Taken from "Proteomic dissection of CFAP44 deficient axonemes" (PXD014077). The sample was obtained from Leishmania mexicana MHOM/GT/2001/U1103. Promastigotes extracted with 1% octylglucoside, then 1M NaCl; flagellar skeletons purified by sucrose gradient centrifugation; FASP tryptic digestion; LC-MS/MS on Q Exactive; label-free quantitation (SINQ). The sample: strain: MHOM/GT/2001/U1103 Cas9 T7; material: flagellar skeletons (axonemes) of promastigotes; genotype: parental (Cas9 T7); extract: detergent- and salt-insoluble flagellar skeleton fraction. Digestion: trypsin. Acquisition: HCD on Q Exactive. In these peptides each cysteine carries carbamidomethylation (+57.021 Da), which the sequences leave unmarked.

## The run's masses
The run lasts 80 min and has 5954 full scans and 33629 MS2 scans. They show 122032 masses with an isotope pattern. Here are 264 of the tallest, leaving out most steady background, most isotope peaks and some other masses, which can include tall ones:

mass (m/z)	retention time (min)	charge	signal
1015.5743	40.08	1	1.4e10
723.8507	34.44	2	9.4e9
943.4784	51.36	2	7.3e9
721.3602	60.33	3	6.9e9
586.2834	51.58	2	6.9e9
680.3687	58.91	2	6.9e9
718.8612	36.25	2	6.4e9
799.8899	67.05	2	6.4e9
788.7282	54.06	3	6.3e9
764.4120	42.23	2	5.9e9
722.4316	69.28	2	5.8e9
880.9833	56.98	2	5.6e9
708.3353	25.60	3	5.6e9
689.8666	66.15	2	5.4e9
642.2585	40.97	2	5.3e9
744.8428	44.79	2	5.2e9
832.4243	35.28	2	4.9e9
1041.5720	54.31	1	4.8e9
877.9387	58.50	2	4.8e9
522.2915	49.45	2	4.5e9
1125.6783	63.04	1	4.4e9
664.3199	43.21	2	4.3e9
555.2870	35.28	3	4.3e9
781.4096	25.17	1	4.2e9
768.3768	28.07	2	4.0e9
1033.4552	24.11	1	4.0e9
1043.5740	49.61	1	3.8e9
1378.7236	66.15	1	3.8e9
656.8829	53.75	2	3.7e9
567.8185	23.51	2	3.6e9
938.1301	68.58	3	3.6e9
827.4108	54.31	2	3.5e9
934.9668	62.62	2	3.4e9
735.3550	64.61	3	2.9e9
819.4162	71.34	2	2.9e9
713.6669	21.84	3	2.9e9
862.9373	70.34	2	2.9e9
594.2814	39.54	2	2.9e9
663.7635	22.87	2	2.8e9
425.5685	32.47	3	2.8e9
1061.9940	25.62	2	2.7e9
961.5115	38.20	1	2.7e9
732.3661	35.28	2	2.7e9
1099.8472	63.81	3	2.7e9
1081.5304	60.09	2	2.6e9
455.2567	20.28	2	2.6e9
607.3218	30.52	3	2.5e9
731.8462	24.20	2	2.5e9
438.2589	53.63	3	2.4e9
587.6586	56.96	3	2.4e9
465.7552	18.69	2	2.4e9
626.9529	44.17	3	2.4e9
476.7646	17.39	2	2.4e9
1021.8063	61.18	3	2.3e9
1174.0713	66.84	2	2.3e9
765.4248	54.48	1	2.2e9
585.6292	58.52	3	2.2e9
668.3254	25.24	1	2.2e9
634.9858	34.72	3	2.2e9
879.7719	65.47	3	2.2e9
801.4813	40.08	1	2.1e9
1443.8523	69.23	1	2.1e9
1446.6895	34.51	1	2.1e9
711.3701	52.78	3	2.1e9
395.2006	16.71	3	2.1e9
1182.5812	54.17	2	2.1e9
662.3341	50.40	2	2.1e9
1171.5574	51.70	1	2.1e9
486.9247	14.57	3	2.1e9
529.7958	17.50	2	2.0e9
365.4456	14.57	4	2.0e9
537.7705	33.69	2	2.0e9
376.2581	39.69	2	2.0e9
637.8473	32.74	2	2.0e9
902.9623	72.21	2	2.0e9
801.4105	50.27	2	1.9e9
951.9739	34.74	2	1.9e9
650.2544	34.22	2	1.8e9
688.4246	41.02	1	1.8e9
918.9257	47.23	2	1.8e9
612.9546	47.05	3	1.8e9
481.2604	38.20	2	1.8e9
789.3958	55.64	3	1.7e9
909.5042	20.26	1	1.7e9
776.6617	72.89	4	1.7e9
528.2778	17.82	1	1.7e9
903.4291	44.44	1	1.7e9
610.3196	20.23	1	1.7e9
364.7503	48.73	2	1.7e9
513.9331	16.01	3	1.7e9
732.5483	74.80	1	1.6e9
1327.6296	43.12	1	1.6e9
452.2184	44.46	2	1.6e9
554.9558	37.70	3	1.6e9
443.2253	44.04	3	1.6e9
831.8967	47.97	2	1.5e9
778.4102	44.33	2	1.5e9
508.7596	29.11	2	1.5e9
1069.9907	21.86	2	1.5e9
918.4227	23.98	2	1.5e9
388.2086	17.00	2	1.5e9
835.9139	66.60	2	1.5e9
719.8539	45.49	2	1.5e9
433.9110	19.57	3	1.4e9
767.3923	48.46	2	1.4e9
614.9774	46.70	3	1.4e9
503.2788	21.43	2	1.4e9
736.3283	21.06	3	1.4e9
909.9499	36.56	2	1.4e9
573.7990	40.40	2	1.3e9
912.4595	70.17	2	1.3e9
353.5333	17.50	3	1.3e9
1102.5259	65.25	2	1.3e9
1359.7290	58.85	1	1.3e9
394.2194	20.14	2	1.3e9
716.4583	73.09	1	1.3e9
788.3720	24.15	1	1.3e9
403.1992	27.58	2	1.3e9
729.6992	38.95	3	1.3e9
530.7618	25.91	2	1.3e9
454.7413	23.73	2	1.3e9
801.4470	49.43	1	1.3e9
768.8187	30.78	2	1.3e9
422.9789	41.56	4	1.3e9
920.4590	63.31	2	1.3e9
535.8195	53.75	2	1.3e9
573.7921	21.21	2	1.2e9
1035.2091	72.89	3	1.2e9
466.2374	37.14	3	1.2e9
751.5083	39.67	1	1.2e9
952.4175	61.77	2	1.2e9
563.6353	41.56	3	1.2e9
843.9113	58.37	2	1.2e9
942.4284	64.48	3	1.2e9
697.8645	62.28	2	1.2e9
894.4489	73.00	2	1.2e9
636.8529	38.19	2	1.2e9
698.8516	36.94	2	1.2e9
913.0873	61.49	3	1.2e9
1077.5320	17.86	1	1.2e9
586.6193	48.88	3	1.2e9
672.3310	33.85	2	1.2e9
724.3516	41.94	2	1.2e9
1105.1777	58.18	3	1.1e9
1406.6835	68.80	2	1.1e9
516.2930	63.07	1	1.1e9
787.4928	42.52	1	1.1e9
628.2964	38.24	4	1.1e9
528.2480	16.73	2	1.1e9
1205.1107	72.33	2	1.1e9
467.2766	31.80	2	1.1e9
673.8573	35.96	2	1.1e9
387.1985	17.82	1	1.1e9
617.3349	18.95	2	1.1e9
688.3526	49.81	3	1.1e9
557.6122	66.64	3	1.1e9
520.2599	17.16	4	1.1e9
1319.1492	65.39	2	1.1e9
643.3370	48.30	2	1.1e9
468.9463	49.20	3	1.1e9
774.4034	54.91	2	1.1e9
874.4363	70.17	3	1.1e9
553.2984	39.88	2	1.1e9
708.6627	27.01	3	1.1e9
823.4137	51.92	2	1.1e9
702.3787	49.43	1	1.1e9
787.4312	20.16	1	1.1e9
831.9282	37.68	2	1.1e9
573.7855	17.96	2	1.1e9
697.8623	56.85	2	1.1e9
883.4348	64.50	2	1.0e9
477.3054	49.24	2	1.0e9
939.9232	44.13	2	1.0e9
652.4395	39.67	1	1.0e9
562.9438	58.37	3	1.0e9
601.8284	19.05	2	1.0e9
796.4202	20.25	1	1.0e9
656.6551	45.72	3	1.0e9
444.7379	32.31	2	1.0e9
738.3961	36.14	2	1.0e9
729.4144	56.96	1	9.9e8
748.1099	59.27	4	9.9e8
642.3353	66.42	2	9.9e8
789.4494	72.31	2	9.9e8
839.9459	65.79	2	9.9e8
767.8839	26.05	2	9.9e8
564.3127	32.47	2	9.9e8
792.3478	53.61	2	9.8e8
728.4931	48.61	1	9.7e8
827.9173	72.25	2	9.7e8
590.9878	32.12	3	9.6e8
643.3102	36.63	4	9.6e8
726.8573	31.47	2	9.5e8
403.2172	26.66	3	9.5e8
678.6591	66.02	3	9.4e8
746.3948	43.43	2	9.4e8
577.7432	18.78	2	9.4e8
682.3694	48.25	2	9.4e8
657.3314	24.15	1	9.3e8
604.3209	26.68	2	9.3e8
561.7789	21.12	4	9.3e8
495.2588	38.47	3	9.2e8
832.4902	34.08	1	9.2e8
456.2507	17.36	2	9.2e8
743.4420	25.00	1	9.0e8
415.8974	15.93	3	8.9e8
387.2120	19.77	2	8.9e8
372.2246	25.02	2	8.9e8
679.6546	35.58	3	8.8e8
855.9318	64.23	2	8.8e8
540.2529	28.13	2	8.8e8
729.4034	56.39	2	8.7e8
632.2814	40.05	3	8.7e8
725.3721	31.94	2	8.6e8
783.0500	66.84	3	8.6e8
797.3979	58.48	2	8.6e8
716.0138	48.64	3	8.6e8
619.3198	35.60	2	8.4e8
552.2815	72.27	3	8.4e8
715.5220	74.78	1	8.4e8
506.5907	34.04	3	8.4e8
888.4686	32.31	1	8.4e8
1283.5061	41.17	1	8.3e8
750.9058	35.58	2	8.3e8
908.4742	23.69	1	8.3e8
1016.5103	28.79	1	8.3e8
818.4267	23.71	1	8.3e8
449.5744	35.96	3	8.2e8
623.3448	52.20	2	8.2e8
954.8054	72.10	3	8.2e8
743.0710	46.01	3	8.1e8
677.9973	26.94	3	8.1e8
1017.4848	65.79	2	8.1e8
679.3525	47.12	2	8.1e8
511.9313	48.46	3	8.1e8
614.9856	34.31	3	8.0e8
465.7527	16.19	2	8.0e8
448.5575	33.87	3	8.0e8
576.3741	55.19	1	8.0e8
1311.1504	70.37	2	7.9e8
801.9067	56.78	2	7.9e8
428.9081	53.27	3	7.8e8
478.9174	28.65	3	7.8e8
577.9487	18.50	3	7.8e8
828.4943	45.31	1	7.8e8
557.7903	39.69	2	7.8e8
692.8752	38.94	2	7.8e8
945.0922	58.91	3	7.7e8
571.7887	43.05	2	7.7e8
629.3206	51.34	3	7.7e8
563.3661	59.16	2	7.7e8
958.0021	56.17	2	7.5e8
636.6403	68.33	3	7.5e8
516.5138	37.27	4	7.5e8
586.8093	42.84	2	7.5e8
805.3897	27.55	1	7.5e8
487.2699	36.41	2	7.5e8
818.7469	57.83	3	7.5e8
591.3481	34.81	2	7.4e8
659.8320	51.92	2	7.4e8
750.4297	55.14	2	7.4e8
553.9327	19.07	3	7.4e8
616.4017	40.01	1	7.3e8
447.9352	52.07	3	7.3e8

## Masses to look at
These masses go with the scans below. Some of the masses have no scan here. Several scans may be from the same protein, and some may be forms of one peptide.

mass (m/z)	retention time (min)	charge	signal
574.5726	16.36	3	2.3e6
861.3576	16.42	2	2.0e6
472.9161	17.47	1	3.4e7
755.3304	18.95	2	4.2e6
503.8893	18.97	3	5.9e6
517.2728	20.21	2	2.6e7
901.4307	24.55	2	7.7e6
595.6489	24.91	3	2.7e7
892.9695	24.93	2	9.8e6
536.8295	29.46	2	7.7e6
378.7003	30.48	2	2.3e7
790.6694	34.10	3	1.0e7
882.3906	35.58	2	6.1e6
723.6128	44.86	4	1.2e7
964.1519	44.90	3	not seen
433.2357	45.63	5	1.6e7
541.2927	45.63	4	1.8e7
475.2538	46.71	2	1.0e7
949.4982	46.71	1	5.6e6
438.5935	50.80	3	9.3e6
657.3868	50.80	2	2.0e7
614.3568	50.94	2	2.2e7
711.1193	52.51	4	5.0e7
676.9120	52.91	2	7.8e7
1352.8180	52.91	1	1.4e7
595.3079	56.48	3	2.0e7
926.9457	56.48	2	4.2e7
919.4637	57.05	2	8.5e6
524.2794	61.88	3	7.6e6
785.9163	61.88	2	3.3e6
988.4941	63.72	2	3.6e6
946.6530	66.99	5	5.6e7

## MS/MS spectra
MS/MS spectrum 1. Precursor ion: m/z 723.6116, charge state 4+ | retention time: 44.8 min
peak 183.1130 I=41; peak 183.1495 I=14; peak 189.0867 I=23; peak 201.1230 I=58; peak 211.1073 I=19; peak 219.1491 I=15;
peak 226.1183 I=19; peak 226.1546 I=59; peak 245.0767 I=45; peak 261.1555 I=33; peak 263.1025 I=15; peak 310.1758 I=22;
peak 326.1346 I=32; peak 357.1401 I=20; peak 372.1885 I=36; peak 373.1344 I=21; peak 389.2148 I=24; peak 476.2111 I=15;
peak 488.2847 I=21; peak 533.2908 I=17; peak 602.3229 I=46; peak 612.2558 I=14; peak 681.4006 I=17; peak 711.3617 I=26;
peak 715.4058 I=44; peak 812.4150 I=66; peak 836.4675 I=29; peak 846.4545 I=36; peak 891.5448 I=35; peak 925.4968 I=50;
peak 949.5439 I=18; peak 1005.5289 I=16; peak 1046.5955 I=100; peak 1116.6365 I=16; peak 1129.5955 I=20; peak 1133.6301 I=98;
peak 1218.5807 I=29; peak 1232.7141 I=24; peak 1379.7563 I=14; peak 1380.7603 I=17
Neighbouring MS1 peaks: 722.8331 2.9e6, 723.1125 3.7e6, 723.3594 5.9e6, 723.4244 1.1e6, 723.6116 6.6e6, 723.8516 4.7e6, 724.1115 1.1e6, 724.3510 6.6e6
Proposed peptide: TSPKPDAHENSSCVFVSPIFRPSTTK with an M+2 precursor
Conf.: 0.85
Alternative assignments: TSPKPDAHEN[Deamidated]SSCVFVSPIFRPSTTK with an M+1 precursor (confidence 0.05)
Deamidation and a 13C precursor both add about 1 Da.
Ion assignments under the best match: b2+ at 189.09, y5+ at 533.29, y7+ at 836.47, y8+ at 949.54, y9+ at 1046.60, y10+ at 1133.63, b22-H2O++ at 1218.58, y12+ at 1379.76, y12+ iso1 at 1380.76

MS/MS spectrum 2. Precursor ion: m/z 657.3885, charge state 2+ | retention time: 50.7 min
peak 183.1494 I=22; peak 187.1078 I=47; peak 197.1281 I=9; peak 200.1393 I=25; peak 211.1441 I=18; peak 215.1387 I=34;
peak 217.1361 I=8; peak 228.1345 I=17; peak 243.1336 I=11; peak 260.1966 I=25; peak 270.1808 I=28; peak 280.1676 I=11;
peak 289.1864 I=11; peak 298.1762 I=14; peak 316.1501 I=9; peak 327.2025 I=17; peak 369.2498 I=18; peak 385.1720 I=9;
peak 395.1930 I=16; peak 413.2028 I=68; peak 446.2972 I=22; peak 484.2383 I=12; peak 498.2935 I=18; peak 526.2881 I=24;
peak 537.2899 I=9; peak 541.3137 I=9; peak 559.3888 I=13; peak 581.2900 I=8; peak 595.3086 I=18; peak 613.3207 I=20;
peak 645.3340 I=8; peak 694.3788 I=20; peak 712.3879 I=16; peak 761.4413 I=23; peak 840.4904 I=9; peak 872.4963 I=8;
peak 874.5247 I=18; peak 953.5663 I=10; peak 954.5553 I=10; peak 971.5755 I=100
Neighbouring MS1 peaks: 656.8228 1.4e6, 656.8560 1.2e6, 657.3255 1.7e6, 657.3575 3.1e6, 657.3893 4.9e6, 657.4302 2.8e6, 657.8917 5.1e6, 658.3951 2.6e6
Proposed peptide: DVKPLSDISVLK
Conf.: 0.99
Ion assignments: a2+ at 187.11, y2+ at 260.20, internal PLS-H2O at 280.17, internal PLS at 298.18, internal LSD at 316.15, internal PLSD at 413.20, y4+ at 446.30, internal PLSDI at 526.29, internal PLSDIS at 613.32, y7+ at 761.44, y8+ at 874.52, y9-H2O+ at 953.57, y9-NH3+ at 954.56, y9+ at 971.58

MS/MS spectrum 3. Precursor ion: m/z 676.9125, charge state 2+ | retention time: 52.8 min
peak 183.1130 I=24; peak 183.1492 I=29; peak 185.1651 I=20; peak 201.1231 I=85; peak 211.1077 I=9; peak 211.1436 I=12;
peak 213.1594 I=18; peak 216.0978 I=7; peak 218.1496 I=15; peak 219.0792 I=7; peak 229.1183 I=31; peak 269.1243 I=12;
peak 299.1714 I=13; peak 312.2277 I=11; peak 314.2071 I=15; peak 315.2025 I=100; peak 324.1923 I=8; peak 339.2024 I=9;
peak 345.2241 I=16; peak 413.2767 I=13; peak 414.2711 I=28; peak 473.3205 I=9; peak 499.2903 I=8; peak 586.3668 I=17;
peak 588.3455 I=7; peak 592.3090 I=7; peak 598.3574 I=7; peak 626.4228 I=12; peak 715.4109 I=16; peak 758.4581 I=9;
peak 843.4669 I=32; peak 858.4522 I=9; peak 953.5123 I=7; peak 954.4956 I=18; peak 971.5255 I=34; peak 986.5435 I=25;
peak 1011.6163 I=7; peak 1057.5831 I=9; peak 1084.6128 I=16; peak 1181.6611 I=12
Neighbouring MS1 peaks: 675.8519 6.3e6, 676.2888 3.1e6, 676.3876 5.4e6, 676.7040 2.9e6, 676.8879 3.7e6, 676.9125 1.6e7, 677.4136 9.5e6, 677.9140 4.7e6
Proposed peptide: EVLGQTVLVVPAK
Conf.: 0.99
Ion assignments: a2+ at 201.12, b2-H2O+ at 211.11, y2+ at 218.15, b2+ at 229.12, internal LGQ at 299.17, internal VLV at 312.23, a3+ at 314.21, y3+ at 315.20, b3-H2O+ at 324.19, internal TVLV at 413.28, y4+ at 414.27, y6+ at 626.42, y10+ at 1011.62
Another precursor seems to contribute: VISQNSDLLAPMAVDAVRK (3+, m/z 676.37): b2+ at 213.16, y4+ at 473.32, y5+ at 588.35, y9+ at 986.54, y10+ at 1057.58

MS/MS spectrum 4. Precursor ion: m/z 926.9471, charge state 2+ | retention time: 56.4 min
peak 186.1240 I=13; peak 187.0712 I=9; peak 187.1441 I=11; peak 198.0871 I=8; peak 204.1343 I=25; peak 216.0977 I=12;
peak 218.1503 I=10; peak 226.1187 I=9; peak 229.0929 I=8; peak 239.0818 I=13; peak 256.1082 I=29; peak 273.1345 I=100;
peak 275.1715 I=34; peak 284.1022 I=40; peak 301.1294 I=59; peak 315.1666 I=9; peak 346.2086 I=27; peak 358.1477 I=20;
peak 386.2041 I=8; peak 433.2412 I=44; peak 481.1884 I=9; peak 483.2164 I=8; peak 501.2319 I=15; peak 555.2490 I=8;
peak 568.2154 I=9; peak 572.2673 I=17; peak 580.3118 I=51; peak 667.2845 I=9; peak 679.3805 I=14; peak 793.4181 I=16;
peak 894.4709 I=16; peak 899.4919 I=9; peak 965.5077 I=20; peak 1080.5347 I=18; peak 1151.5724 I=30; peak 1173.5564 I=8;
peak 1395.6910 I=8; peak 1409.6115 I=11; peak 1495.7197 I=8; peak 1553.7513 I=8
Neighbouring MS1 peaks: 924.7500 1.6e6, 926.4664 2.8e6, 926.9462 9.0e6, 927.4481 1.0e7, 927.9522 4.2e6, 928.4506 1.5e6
Proposed peptide: NWGTGSVADATNVFSAAGK
Conf.: 0.99
Ion assignments: y2-H2O+ at 186.12, internal AD at 187.07, internal TN-H2O at 198.09, y2+ at 204.13, internal TN at 216.10, a2+ at 273.13, y3+ at 275.17, b2-NH3+ at 284.10, b2+ at 301.13, internal TNV at 315.17, y4+ at 346.21, b3+ at 358.15, internal ATNV at 386.20, y5+ at 433.24, y6+ at 580.31, y7+ at 679.38, y8+ at 793.42, y9+ at 894.47, y10+ at 965.51, y11+ at 1080.53, y12+ at 1151.57

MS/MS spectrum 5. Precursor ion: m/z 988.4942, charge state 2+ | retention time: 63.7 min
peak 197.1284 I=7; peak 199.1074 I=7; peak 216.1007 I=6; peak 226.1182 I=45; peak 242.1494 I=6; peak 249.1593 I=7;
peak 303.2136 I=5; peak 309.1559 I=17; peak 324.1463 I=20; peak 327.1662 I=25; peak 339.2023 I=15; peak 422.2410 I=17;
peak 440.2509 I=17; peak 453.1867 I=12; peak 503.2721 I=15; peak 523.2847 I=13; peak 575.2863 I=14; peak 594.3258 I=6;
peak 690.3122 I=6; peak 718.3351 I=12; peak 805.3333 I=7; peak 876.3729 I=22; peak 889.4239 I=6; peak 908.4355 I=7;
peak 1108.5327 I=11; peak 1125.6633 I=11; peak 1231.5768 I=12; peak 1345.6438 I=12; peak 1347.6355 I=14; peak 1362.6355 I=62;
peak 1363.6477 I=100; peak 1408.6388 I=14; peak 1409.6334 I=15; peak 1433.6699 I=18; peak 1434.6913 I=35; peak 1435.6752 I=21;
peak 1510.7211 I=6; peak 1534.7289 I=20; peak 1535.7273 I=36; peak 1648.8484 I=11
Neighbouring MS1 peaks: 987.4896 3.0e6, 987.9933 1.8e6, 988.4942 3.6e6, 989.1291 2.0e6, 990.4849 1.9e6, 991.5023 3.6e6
Proposed peptide: TPQLTAPSAAEQFEAAWR with an M+2 precursor
Conf.: 0.90
Ion assignments: b2+ at 199.11, b3-H2O+ at 309.16, b3+ at 327.17, internal PQL at 339.20, b4-H2O+ at 422.24, b4+ at 440.25, y4+ at 503.27, b5-H2O+ at 523.28, b6-H2O+ at 594.33, y7-H2O+ at 889.42, y12+ at 1362.64, y12+ iso1 at 1363.65, y13+ at 1433.67, y14+ at 1534.73, y14+ iso1 at 1535.73

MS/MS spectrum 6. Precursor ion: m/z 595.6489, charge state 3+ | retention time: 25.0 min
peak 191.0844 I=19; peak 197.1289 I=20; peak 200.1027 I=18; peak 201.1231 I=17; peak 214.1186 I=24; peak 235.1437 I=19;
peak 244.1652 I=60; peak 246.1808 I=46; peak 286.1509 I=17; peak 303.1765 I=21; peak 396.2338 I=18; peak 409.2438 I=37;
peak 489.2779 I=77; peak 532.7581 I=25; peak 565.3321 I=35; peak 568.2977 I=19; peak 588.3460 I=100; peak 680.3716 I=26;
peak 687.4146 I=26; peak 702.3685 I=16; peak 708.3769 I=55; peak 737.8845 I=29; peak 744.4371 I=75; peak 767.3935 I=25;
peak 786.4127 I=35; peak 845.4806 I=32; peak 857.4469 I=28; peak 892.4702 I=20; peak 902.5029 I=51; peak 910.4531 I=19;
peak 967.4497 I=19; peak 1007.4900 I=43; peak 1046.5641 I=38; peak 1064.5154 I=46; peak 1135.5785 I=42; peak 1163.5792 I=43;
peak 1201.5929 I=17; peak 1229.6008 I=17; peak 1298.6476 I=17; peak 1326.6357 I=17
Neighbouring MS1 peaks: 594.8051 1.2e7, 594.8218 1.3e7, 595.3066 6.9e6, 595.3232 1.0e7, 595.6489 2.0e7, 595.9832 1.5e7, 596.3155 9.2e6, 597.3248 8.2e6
Proposed peptide: AAAPAARPASGPSN[Deamidated]GVYVK
Conf.: 0.98
Ion assignments: b3+ at 214.12, y2+ at 246.18, internal PAAR at 396.23, y3+ at 409.24, y5+ at 565.33, y14++ at 702.37, y15++ at 737.88, y7+ at 767.39, y16++ at 786.41, y18++ at 857.45

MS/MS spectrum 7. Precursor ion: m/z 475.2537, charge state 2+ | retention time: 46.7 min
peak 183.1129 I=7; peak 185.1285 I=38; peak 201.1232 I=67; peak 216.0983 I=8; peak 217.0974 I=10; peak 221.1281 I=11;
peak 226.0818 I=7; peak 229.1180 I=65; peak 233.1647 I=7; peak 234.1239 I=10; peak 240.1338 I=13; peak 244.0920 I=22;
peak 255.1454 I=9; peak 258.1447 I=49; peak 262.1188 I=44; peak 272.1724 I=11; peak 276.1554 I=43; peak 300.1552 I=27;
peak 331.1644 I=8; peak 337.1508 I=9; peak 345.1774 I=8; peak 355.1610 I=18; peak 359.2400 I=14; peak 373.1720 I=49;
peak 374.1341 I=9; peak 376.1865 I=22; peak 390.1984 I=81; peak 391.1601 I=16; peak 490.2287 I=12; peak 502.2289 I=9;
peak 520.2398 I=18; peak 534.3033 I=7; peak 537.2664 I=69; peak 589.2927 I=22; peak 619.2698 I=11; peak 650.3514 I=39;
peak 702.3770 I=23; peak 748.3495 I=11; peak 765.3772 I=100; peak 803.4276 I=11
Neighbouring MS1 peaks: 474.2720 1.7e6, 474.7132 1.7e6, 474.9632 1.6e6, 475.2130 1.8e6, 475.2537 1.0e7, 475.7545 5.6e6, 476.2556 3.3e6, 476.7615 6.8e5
Proposed peptide: AIDLFNEK
Conf.: 0.99
Ion assignments: b2+ at 185.13, internal ID-CO at 201.12, internal NE-CO at 216.10, internal NE-H2O at 226.08, internal ID at 229.12, internal FN-CO at 234.12, internal NE at 244.09, y2-H2O+ at 258.14, internal FN at 262.12, y2+ at 276.16, b3+ at 300.16, y3-NH3+ at 373.17, internal DLF at 376.19, y3+ at 390.20, internal FNE at 391.16, internal DLFN at 490.23, y4-NH3+ at 520.24, y4+ at 537.27, y5+ at 650.35, y6-NH3+ at 748.35, y6+ at 765.38

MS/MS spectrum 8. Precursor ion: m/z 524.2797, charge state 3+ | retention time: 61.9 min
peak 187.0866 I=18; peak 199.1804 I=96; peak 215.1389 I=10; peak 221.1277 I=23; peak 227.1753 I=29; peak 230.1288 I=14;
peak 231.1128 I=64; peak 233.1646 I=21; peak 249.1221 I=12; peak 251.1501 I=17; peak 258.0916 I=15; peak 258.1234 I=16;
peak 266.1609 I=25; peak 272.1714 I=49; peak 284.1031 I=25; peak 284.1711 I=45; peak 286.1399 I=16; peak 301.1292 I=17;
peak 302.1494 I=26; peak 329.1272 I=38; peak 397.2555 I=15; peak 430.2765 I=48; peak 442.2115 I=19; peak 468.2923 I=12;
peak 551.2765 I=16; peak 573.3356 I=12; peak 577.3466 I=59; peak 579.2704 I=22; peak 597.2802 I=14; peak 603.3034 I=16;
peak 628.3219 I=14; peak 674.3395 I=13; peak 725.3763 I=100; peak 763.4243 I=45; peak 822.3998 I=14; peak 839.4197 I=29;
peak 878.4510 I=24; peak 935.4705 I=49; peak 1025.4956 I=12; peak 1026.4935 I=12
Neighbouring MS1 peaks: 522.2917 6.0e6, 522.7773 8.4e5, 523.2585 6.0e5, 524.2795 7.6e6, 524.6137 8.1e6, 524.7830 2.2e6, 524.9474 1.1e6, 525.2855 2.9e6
Proposed peptide: LLFTAWNPCALHK
Conf.: 0.99
Ion assignments: a2+ at 199.18, b2+ at 227.18, y2-H2O+ at 266.16, y2+ at 284.17, internal PCA at 329.13, y3+ at 397.26, internal PCAL at 442.21, y4+ at 468.29, internal PCALH at 579.27, y5+ at 628.32, y6+ at 725.38, y7-NH3+ at 822.40, y7+ at 839.42, y8+ at 1025.50, y8+ iso1 at 1026.49

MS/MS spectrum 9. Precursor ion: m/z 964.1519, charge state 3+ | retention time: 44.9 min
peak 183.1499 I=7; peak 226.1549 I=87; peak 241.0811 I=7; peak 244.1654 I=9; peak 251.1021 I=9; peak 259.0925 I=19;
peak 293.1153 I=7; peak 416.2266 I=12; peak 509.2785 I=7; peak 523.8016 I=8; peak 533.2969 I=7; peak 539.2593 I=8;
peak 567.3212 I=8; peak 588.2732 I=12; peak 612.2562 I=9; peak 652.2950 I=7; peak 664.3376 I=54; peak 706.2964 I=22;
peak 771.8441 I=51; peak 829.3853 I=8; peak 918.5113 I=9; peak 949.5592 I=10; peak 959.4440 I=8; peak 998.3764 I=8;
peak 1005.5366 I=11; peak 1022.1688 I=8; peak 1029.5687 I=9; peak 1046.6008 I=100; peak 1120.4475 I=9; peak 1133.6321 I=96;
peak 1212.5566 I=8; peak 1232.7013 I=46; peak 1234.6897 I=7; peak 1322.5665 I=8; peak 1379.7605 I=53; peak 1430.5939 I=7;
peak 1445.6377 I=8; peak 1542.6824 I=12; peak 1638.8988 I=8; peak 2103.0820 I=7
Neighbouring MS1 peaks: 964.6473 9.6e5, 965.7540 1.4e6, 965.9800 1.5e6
Proposed peptide: TSPKPDAHENSSCVFVSPIFRPSTTK with an M+1 precursor
Conf.: 0.90
Ion assignments: internal PK at 226.15, y9++ at 523.80, y5+ at 533.30, b10++ at 539.26, y10++ at 567.32, b13++ at 706.30, y8+ at 949.56, y9-NH3+ at 1029.57, y9+ at 1046.60, y10+ at 1133.63, y11+ at 1232.70, y12+ at 1379.76, y14+ at 1638.90

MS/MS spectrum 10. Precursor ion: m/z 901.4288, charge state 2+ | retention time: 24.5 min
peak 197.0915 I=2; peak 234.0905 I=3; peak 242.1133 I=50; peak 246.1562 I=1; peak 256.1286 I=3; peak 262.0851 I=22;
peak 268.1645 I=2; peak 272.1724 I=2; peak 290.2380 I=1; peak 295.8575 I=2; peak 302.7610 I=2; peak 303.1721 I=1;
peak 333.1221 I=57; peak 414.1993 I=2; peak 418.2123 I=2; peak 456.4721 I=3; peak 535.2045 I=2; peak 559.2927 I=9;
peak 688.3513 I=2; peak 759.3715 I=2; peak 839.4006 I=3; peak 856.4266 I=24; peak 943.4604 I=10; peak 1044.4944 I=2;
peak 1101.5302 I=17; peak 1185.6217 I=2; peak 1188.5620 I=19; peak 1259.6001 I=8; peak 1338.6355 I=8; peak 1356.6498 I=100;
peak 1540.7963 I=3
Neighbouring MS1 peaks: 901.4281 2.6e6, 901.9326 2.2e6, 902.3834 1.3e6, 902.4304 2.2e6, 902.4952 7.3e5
Proposed peptide: TCALPASGTSPAEQQQR
Conf.: 0.99
Ion assignments: a2+ at 234.09, internal PAS at 256.13, b2+ at 262.09, y2+ at 303.17, b3+ at 333.12, internal PASGT at 414.20, y4+ at 559.29, y6+ at 759.37, y7-NH3+ at 839.40, y7+ at 856.43, y8+ at 943.46, y9+ at 1044.49, y10+ at 1101.53, y11+ at 1188.56, y12+ at 1259.60, y13-H2O+ at 1338.64, y13+ at 1356.65

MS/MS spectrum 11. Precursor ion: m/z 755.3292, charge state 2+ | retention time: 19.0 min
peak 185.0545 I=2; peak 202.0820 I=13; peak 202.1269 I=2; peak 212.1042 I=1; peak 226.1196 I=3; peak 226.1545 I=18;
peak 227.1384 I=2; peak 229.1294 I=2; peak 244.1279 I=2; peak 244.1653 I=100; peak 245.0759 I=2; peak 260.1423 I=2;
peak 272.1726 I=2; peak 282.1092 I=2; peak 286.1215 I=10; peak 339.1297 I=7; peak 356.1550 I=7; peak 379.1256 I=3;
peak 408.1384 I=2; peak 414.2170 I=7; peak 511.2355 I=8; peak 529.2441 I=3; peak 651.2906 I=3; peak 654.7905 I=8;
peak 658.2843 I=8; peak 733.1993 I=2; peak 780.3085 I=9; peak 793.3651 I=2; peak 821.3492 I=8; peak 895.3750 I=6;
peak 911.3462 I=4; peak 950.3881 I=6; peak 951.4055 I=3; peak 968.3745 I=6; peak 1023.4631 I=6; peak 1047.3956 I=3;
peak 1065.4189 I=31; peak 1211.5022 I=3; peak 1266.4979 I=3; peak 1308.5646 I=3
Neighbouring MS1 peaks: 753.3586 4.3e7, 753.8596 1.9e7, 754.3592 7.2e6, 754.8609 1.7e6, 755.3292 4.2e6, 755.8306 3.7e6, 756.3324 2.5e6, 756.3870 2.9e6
Proposed peptide: SNPGMKDEYEDPK
Conf.: 0.99
Ion assignments: b2-NH3+ at 185.05, b2+ at 202.08, internal NP at 212.10, y2-H2O+ at 226.15, y2-NH3+ at 227.14, internal KD at 244.13, y2+ at 244.17, internal DE at 245.08, internal MK at 260.14, b3-NH3+ at 282.11, internal PGM at 286.12, b4-NH3+ at 339.13, b4+ at 356.16, internal DEY at 408.14, internal PGMK at 414.22, internal PGMKD at 529.24, y5+ at 651.29, y11++ at 654.79, internal PGMKDE at 658.28, y7+ at 895.38, y8+ at 1023.46, y10+ at 1211.50, b11+ at 1266.50, y11+ at 1308.56

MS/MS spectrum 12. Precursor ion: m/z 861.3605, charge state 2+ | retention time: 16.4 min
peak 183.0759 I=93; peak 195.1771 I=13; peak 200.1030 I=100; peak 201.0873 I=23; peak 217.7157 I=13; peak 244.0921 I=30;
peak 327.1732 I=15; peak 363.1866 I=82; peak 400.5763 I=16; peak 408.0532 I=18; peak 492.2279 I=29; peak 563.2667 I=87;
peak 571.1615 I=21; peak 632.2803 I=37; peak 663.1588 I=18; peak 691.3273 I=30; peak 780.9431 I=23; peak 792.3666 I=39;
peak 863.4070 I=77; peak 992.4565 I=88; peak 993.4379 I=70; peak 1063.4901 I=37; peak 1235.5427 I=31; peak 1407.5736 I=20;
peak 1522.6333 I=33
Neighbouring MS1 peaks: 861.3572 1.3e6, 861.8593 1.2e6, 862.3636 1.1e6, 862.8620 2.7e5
Proposed peptide: AQDGDGDAEATQAESEK
Conf.: 0.99
Ion assignments: b2-NH3+ at 183.08, b2+ at 200.10, internal AE at 201.09, internal QD at 244.09, y3+ at 363.19, y4+ at 492.23, y5+ at 563.27, y6+ at 691.33, y7+ at 792.37, y8+ at 863.41, y9+ at 992.46, y10+ at 1063.49, y12+ at 1235.54, y14+ at 1407.57, y15+ at 1522.63

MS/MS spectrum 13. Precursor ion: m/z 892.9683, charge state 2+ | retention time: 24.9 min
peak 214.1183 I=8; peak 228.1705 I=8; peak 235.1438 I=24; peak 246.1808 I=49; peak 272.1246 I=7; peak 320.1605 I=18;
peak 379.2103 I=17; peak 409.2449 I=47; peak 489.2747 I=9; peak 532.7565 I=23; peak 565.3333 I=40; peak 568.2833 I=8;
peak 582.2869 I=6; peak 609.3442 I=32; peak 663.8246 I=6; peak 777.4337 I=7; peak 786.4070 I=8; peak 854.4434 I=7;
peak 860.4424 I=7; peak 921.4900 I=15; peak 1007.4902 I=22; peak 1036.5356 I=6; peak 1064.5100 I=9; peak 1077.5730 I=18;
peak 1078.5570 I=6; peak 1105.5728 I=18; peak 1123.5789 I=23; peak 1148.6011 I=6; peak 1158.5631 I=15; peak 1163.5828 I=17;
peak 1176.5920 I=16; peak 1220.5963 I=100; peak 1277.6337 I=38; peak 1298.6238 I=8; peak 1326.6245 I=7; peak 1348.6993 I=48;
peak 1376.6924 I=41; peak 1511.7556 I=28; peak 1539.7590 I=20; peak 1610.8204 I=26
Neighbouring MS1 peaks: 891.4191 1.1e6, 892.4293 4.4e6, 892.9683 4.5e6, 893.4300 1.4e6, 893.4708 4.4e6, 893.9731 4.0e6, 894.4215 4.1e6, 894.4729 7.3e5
The same neutral mass as scan 6, at another charge and at about the same time. Shared peaks include that scan's b3+, y2+, y3+, y5+ and y16++.
Proposed peptide: AAAPAARPASGPSN[Deamidated]GVYVK
Conf.: 0.99
Ion assignments: b3+ at 214.12, y2-H2O+ at 228.17, y2+ at 246.18, internal N[Deamidated]GV at 272.12, internal GVY at 320.16, y3+ at 409.24, y5+ at 565.33, b7+ at 609.34, b9+ at 777.43, y16++ at 786.41, b11+ at 921.49, a13+ at 1077.57, b13+ at 1105.57, y12-H2O+ at 1158.56, y12+ at 1176.59, b14+ at 1220.60, b15+ at 1277.63, a16+ at 1348.70, b16+ at 1376.69, a17+ at 1511.76, b17+ at 1539.76

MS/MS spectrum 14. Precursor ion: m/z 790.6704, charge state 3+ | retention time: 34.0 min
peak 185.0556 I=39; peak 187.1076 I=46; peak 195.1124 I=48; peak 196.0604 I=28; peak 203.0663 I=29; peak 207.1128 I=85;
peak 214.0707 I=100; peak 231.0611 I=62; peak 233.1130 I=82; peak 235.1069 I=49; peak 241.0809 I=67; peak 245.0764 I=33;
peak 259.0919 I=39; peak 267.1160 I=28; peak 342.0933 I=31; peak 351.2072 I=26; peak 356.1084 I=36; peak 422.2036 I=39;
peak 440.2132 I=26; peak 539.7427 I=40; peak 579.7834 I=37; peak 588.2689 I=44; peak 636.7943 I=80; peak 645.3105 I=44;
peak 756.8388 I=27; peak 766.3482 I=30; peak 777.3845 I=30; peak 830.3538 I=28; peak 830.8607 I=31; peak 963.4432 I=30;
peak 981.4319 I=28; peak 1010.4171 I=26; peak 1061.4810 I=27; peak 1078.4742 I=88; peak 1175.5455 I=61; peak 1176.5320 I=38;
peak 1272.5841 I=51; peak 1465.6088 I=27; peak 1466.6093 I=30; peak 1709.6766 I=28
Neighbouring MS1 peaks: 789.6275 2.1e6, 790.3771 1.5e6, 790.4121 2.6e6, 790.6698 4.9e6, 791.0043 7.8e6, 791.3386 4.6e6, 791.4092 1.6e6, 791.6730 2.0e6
Proposed peptide: unknown

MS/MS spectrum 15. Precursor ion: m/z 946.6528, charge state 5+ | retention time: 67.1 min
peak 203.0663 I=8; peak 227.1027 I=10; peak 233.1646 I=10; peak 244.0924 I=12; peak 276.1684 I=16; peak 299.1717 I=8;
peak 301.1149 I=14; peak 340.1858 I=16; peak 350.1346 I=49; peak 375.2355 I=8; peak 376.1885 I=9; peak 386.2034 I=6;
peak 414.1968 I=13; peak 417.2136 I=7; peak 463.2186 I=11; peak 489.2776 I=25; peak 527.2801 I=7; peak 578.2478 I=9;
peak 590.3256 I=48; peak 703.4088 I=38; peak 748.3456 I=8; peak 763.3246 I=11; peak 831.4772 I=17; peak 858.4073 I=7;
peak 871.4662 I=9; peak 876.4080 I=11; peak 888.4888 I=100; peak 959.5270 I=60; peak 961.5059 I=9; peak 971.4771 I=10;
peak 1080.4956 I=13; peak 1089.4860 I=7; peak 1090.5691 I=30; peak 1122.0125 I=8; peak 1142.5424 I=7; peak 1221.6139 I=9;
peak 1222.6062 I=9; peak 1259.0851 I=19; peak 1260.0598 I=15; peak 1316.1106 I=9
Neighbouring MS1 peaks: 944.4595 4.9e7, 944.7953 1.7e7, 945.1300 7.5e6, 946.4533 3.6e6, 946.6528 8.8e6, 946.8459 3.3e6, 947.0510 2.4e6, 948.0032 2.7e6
Proposed peptide: unassigned

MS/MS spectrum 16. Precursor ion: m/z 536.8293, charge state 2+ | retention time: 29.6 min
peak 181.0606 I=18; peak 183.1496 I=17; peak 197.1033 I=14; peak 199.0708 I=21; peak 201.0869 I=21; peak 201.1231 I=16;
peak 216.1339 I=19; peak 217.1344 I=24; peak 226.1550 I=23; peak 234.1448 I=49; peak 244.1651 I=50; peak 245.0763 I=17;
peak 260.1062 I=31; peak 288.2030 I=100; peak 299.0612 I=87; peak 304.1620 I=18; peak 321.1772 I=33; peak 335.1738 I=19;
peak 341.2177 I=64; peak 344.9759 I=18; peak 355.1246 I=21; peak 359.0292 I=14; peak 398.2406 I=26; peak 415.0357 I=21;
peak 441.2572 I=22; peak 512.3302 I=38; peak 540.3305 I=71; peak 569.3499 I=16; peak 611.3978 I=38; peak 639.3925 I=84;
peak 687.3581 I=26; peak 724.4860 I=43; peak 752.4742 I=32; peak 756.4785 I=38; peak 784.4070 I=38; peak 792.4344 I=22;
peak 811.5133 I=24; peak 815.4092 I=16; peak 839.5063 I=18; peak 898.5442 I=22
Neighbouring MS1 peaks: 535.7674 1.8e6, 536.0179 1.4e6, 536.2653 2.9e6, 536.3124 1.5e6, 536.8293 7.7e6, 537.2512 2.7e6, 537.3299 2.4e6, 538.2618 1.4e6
Proposed peptide: GRLNVVLSSK
Conf.: 0.99
Ion assignments: b2-NH3+ at 197.10, y2-H2O+ at 216.13, y2+ at 234.14, y3+ at 321.18, b4+ at 441.26, a5+ at 512.33, b5+ at 540.33, a6+ at 611.40, b6+ at 639.39, a7+ at 724.49, b7+ at 752.47, a8+ at 811.51, b8+ at 839.51

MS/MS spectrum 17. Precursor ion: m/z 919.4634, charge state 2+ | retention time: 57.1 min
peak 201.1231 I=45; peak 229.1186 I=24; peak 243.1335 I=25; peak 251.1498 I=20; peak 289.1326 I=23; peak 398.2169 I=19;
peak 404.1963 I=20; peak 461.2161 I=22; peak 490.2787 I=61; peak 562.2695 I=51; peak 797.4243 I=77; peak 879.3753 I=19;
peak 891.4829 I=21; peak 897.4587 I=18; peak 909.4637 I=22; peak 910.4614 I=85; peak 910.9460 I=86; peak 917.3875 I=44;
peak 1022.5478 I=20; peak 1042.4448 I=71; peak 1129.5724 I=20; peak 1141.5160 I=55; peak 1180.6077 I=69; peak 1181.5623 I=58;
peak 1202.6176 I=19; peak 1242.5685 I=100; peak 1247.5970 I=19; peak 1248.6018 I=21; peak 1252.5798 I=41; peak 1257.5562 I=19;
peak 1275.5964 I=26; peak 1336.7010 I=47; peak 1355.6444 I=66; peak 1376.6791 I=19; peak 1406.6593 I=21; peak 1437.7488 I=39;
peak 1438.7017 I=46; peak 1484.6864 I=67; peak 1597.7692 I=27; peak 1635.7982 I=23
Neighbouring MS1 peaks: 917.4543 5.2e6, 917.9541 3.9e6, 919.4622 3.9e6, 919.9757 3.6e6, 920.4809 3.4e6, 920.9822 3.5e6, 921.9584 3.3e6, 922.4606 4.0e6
Proposed peptide: EDRTGVGTLSLFGAQMR
Conf.: 0.99
Ion assignments: y2-NH3+ at 289.13, y5+ at 562.27, y15++ at 797.42, y8+ at 909.46, parent-H2O++ at 910.46, parent-NH3++ at 910.95, y9+ at 1022.55, b11+ at 1129.57, y11+ at 1180.61, y13+ at 1336.70, y14+ at 1437.75
Another precursor seems to contribute: KLLELTVYNCDLAMR (2+, m/z 919.98): y4+ at 490.28, y7+ at 879.38, y8+ at 1042.44, y9+ at 1141.52, y11+ at 1355.64, y12+ at 1484.69, y13+ at 1597.77

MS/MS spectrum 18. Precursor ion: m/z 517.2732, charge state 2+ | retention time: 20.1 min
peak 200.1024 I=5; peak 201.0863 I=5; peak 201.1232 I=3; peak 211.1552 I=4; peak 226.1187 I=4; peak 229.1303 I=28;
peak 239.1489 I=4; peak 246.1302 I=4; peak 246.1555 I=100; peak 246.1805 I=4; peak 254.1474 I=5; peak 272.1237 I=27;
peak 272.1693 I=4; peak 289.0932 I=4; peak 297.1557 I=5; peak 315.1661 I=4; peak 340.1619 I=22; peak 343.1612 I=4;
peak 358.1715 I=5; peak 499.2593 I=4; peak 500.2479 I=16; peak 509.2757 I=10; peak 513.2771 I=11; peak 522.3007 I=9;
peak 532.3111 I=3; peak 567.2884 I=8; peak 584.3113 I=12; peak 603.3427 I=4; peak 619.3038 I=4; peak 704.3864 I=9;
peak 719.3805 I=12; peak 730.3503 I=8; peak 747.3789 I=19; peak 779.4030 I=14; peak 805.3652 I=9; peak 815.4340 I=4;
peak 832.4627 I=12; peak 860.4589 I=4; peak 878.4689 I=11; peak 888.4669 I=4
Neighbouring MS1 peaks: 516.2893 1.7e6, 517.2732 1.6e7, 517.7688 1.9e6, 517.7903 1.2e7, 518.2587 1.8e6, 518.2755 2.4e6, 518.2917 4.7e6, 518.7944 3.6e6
Proposed peptide: unidentified
Some peaks fit a peptide that may have been co-isolated: RVQEAYIR (2+, m/z 517.79): b4+ at 513.28, y4+ at 522.30, b5+ at 584.31, b6+ at 747.38, y6+ at 779.40, b7+ at 860.46, y7+ at 878.47

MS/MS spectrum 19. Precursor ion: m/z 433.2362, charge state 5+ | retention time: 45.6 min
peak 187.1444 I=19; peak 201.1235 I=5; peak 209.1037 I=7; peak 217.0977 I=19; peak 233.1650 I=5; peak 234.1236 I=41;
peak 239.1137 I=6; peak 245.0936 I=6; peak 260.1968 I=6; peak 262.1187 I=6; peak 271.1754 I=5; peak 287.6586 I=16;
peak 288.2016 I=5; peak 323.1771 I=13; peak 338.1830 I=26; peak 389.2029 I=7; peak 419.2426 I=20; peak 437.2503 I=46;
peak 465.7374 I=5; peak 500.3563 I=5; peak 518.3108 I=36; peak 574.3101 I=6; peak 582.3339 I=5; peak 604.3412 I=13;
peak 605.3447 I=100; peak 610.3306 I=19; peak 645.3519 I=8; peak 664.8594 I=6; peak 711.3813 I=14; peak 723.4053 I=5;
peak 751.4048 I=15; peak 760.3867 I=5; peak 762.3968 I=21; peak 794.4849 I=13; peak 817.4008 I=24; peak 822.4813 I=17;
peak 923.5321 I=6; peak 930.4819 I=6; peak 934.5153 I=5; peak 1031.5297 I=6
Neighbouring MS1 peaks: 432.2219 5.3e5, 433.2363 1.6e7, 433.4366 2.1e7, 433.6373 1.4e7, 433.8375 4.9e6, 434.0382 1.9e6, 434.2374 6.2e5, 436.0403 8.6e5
Proposed peptide: ATGLRPGELVHTLGDAHVYR
Conf.: 0.90
Ion assignments: y4++ at 287.66, y5++ at 323.18, y2+ at 338.18, y3-H2O+ at 419.24, y3+ at 437.25, y8++ at 465.74, y4+ at 574.31, y5+ at 645.35, y7+ at 817.40, y8+ at 930.48, y9+ at 1031.53

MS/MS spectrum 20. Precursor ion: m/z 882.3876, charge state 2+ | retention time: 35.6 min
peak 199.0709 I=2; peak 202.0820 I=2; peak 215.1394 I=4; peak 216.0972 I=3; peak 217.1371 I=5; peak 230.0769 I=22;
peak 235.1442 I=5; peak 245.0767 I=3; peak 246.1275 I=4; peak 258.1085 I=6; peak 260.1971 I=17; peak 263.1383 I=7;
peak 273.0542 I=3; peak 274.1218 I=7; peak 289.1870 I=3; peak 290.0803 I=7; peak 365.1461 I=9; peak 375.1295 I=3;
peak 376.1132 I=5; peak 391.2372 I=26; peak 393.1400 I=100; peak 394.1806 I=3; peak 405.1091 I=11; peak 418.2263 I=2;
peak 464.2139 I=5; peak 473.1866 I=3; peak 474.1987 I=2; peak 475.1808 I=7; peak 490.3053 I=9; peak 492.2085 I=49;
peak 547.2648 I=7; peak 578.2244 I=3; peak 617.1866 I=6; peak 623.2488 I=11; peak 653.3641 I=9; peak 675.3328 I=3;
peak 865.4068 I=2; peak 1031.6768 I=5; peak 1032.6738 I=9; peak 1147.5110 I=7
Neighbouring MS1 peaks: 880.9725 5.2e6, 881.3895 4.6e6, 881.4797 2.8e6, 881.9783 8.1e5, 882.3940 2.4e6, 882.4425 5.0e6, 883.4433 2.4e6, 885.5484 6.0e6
Proposed peptide: LCEDVDEEVQEEAAK
Conf.: 0.90
Ion assignments: a2+ at 246.13, b2+ at 274.12, y3+ at 289.19, y4+ at 418.23, y5+ at 547.26, y6+ at 675.33, y10+ at 1147.51

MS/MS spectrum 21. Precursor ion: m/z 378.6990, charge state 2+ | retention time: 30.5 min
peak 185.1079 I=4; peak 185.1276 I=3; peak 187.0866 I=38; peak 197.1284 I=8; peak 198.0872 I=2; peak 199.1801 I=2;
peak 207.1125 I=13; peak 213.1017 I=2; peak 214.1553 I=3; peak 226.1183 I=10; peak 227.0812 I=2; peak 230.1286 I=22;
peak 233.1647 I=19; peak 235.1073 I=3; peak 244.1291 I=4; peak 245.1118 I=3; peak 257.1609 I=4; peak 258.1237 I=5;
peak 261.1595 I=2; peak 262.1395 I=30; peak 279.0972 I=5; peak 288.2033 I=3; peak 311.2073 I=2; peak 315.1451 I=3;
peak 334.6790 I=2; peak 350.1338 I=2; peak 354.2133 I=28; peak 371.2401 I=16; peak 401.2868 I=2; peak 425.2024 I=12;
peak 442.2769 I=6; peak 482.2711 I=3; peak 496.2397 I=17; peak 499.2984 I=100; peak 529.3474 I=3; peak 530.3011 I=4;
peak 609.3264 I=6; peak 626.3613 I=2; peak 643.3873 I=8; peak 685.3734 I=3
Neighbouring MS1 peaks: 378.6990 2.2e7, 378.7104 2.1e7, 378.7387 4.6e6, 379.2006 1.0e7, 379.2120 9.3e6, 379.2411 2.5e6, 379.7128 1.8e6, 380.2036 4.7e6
Proposed peptide: unidentified
Some peaks fit a peptide that may have been co-isolated: AWGAPVR (2+, m/z 378.71): b2+ at 258.12, b3+ at 315.15, y3+ at 371.24, y4+ at 442.28, y5+ at 499.30, y6+ at 685.37

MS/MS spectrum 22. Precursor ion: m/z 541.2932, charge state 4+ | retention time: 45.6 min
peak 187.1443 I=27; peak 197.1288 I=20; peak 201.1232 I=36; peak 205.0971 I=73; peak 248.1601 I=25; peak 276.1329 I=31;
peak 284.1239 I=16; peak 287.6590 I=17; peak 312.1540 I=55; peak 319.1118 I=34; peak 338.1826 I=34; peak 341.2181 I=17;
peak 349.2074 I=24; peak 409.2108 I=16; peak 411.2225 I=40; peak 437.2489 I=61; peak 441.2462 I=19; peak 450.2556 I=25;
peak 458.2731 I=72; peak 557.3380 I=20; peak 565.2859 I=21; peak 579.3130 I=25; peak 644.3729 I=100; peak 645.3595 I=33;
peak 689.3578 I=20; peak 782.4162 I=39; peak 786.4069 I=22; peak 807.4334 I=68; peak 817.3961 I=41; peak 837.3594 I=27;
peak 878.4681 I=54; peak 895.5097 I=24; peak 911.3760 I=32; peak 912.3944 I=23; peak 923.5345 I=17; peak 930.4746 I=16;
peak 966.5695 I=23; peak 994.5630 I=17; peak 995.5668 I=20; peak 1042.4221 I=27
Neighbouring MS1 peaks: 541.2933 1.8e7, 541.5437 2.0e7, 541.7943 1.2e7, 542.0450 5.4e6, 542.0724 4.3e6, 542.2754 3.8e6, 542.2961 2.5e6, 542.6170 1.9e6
The same neutral mass as scan 19, at another charge and at about the same time. Shared peaks include that scan's y2+, y3+, y4++, y5+, y7+ and y8+.
Proposed peptide: ATGLRPGELVHTLGDAHVYR
Conf.: 0.90
Ion assignments: internal PGE at 284.12, y4++ at 287.66, y2+ at 338.18, y3+ at 437.25, y5+ at 645.36, b8+ at 782.42, b16-NH3++ at 786.41, y7+ at 817.40, b9-NH3+ at 878.47, b9+ at 895.51, y8+ at 930.47, a10+ at 966.57, b10+ at 994.56, b10+ iso1 at 995.57

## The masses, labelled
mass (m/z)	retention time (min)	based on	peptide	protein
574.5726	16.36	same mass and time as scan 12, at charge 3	AQDGDGDAEATQAESEK	SAM domain-containing protein (E9ALG1)
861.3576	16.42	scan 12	AQDGDGDAEATQAESEK	SAM domain-containing protein (E9ALG1)
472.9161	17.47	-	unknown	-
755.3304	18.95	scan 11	SNPGMKDEYEDPK	Mitotic cyclin (E9B0D3)
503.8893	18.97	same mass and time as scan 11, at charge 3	SNPGMKDEYEDPK	Mitotic cyclin (E9B0D3)
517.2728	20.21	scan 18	unknown	-
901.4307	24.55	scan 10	TCALPASGTSPAEQQQR	SAM domain-containing protein (E9ALG1)
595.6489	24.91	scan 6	AAAPAARPASGPSN[Deamidated]GVYVK	RNA binding protein (E9B2J9)
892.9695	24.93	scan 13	AAAPAARPASGPSN[Deamidated]GVYVK	RNA binding protein (E9B2J9)
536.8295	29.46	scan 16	GRLNVVLSSK	Bifunctional dihydrofolate reductase-thymidylate synthase (E9AKW4)
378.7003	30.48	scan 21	unknown	-
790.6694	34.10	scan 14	unknown	-
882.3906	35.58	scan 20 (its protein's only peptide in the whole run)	LCEDVDEEVQEEAAK	Serine/threonine-protein phosphatase 4 regulatory subunit 4 (E9AWK8) (rests on one peptide)
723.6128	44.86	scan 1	TSPKPDAHENSSCVFVSPIFRPSTTK with an M+2 precursor	RNA binding protein (E9B2J9)
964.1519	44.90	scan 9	TSPKPDAHENSSCVFVSPIFRPSTTK with an M+1 precursor	RNA binding protein (E9B2J9)
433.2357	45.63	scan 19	ATGLRPGELVHTLGDAHVYR	Bifunctional dihydrofolate reductase-thymidylate synthase (E9AKW4)
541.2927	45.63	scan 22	ATGLRPGELVHTLGDAHVYR	Bifunctional dihydrofolate reductase-thymidylate synthase (E9AKW4)
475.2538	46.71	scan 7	AIDLFNEK	RNA binding protein (E9B2J9)
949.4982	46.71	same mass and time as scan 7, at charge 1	AIDLFNEK	RNA binding protein (E9B2J9)
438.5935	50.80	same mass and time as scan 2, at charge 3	DVKPLSDISVLK	Mitotic cyclin (E9B0D3)
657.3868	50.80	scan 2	DVKPLSDISVLK	Mitotic cyclin (E9B0D3)
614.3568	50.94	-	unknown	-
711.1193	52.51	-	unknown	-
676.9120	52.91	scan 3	EVLGQTVLVVPAK	RNA binding protein (E9B2J9)
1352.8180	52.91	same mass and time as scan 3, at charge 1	EVLGQTVLVVPAK	RNA binding protein (E9B2J9)
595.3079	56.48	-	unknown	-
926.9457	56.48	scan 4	NWGTGSVADATNVFSAAGK	RNA binding protein (E9B2J9)
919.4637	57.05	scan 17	EDRTGVGTLSLFGAQMR	Bifunctional dihydrofolate reductase-thymidylate synthase (E9AKW4)
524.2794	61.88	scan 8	LLFTAWNPCALHK	Bifunctional dihydrofolate reductase-thymidylate synthase (E9AKW4)
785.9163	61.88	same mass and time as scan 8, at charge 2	LLFTAWNPCALHK	Bifunctional dihydrofolate reductase-thymidylate synthase (E9AKW4)
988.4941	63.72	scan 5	TPQLTAPSAAEQFEAAWR with an M+2 precursor	SAM domain-containing protein (E9ALG1)
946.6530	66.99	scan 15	unknown	-

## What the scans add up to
- Scans 1, 3, 4, 6, 7, 9 and 13: 5 peptides of RNA binding protein (LMXM_31_0750, E9B2J9). These scans cover residues 42-79 and 104-150 of its 235 residues.
- Scans 2 and 11: 2 peptides of Mitotic cyclin (LMXM_29_0080, E9B0D3). These scans cover residues 30-42 and 52-63 of its 420 residues.
- Scans 5, 10 and 12: 3 peptides of SAM domain-containing protein (LMXM_08_29_2630, E9ALG1). These scans cover residues 136-153, 158-174 and 527-543 of its 1236 residues.
- Scans 8, 16, 17, 19 and 22: 4 peptides of Bifunctional dihydrofolate reductase-thymidylate synthase (LMXM_06_0860, E9AKW4). These scans cover residues 96-105, 252-268, 382-394 and 447-466 of its 520 residues.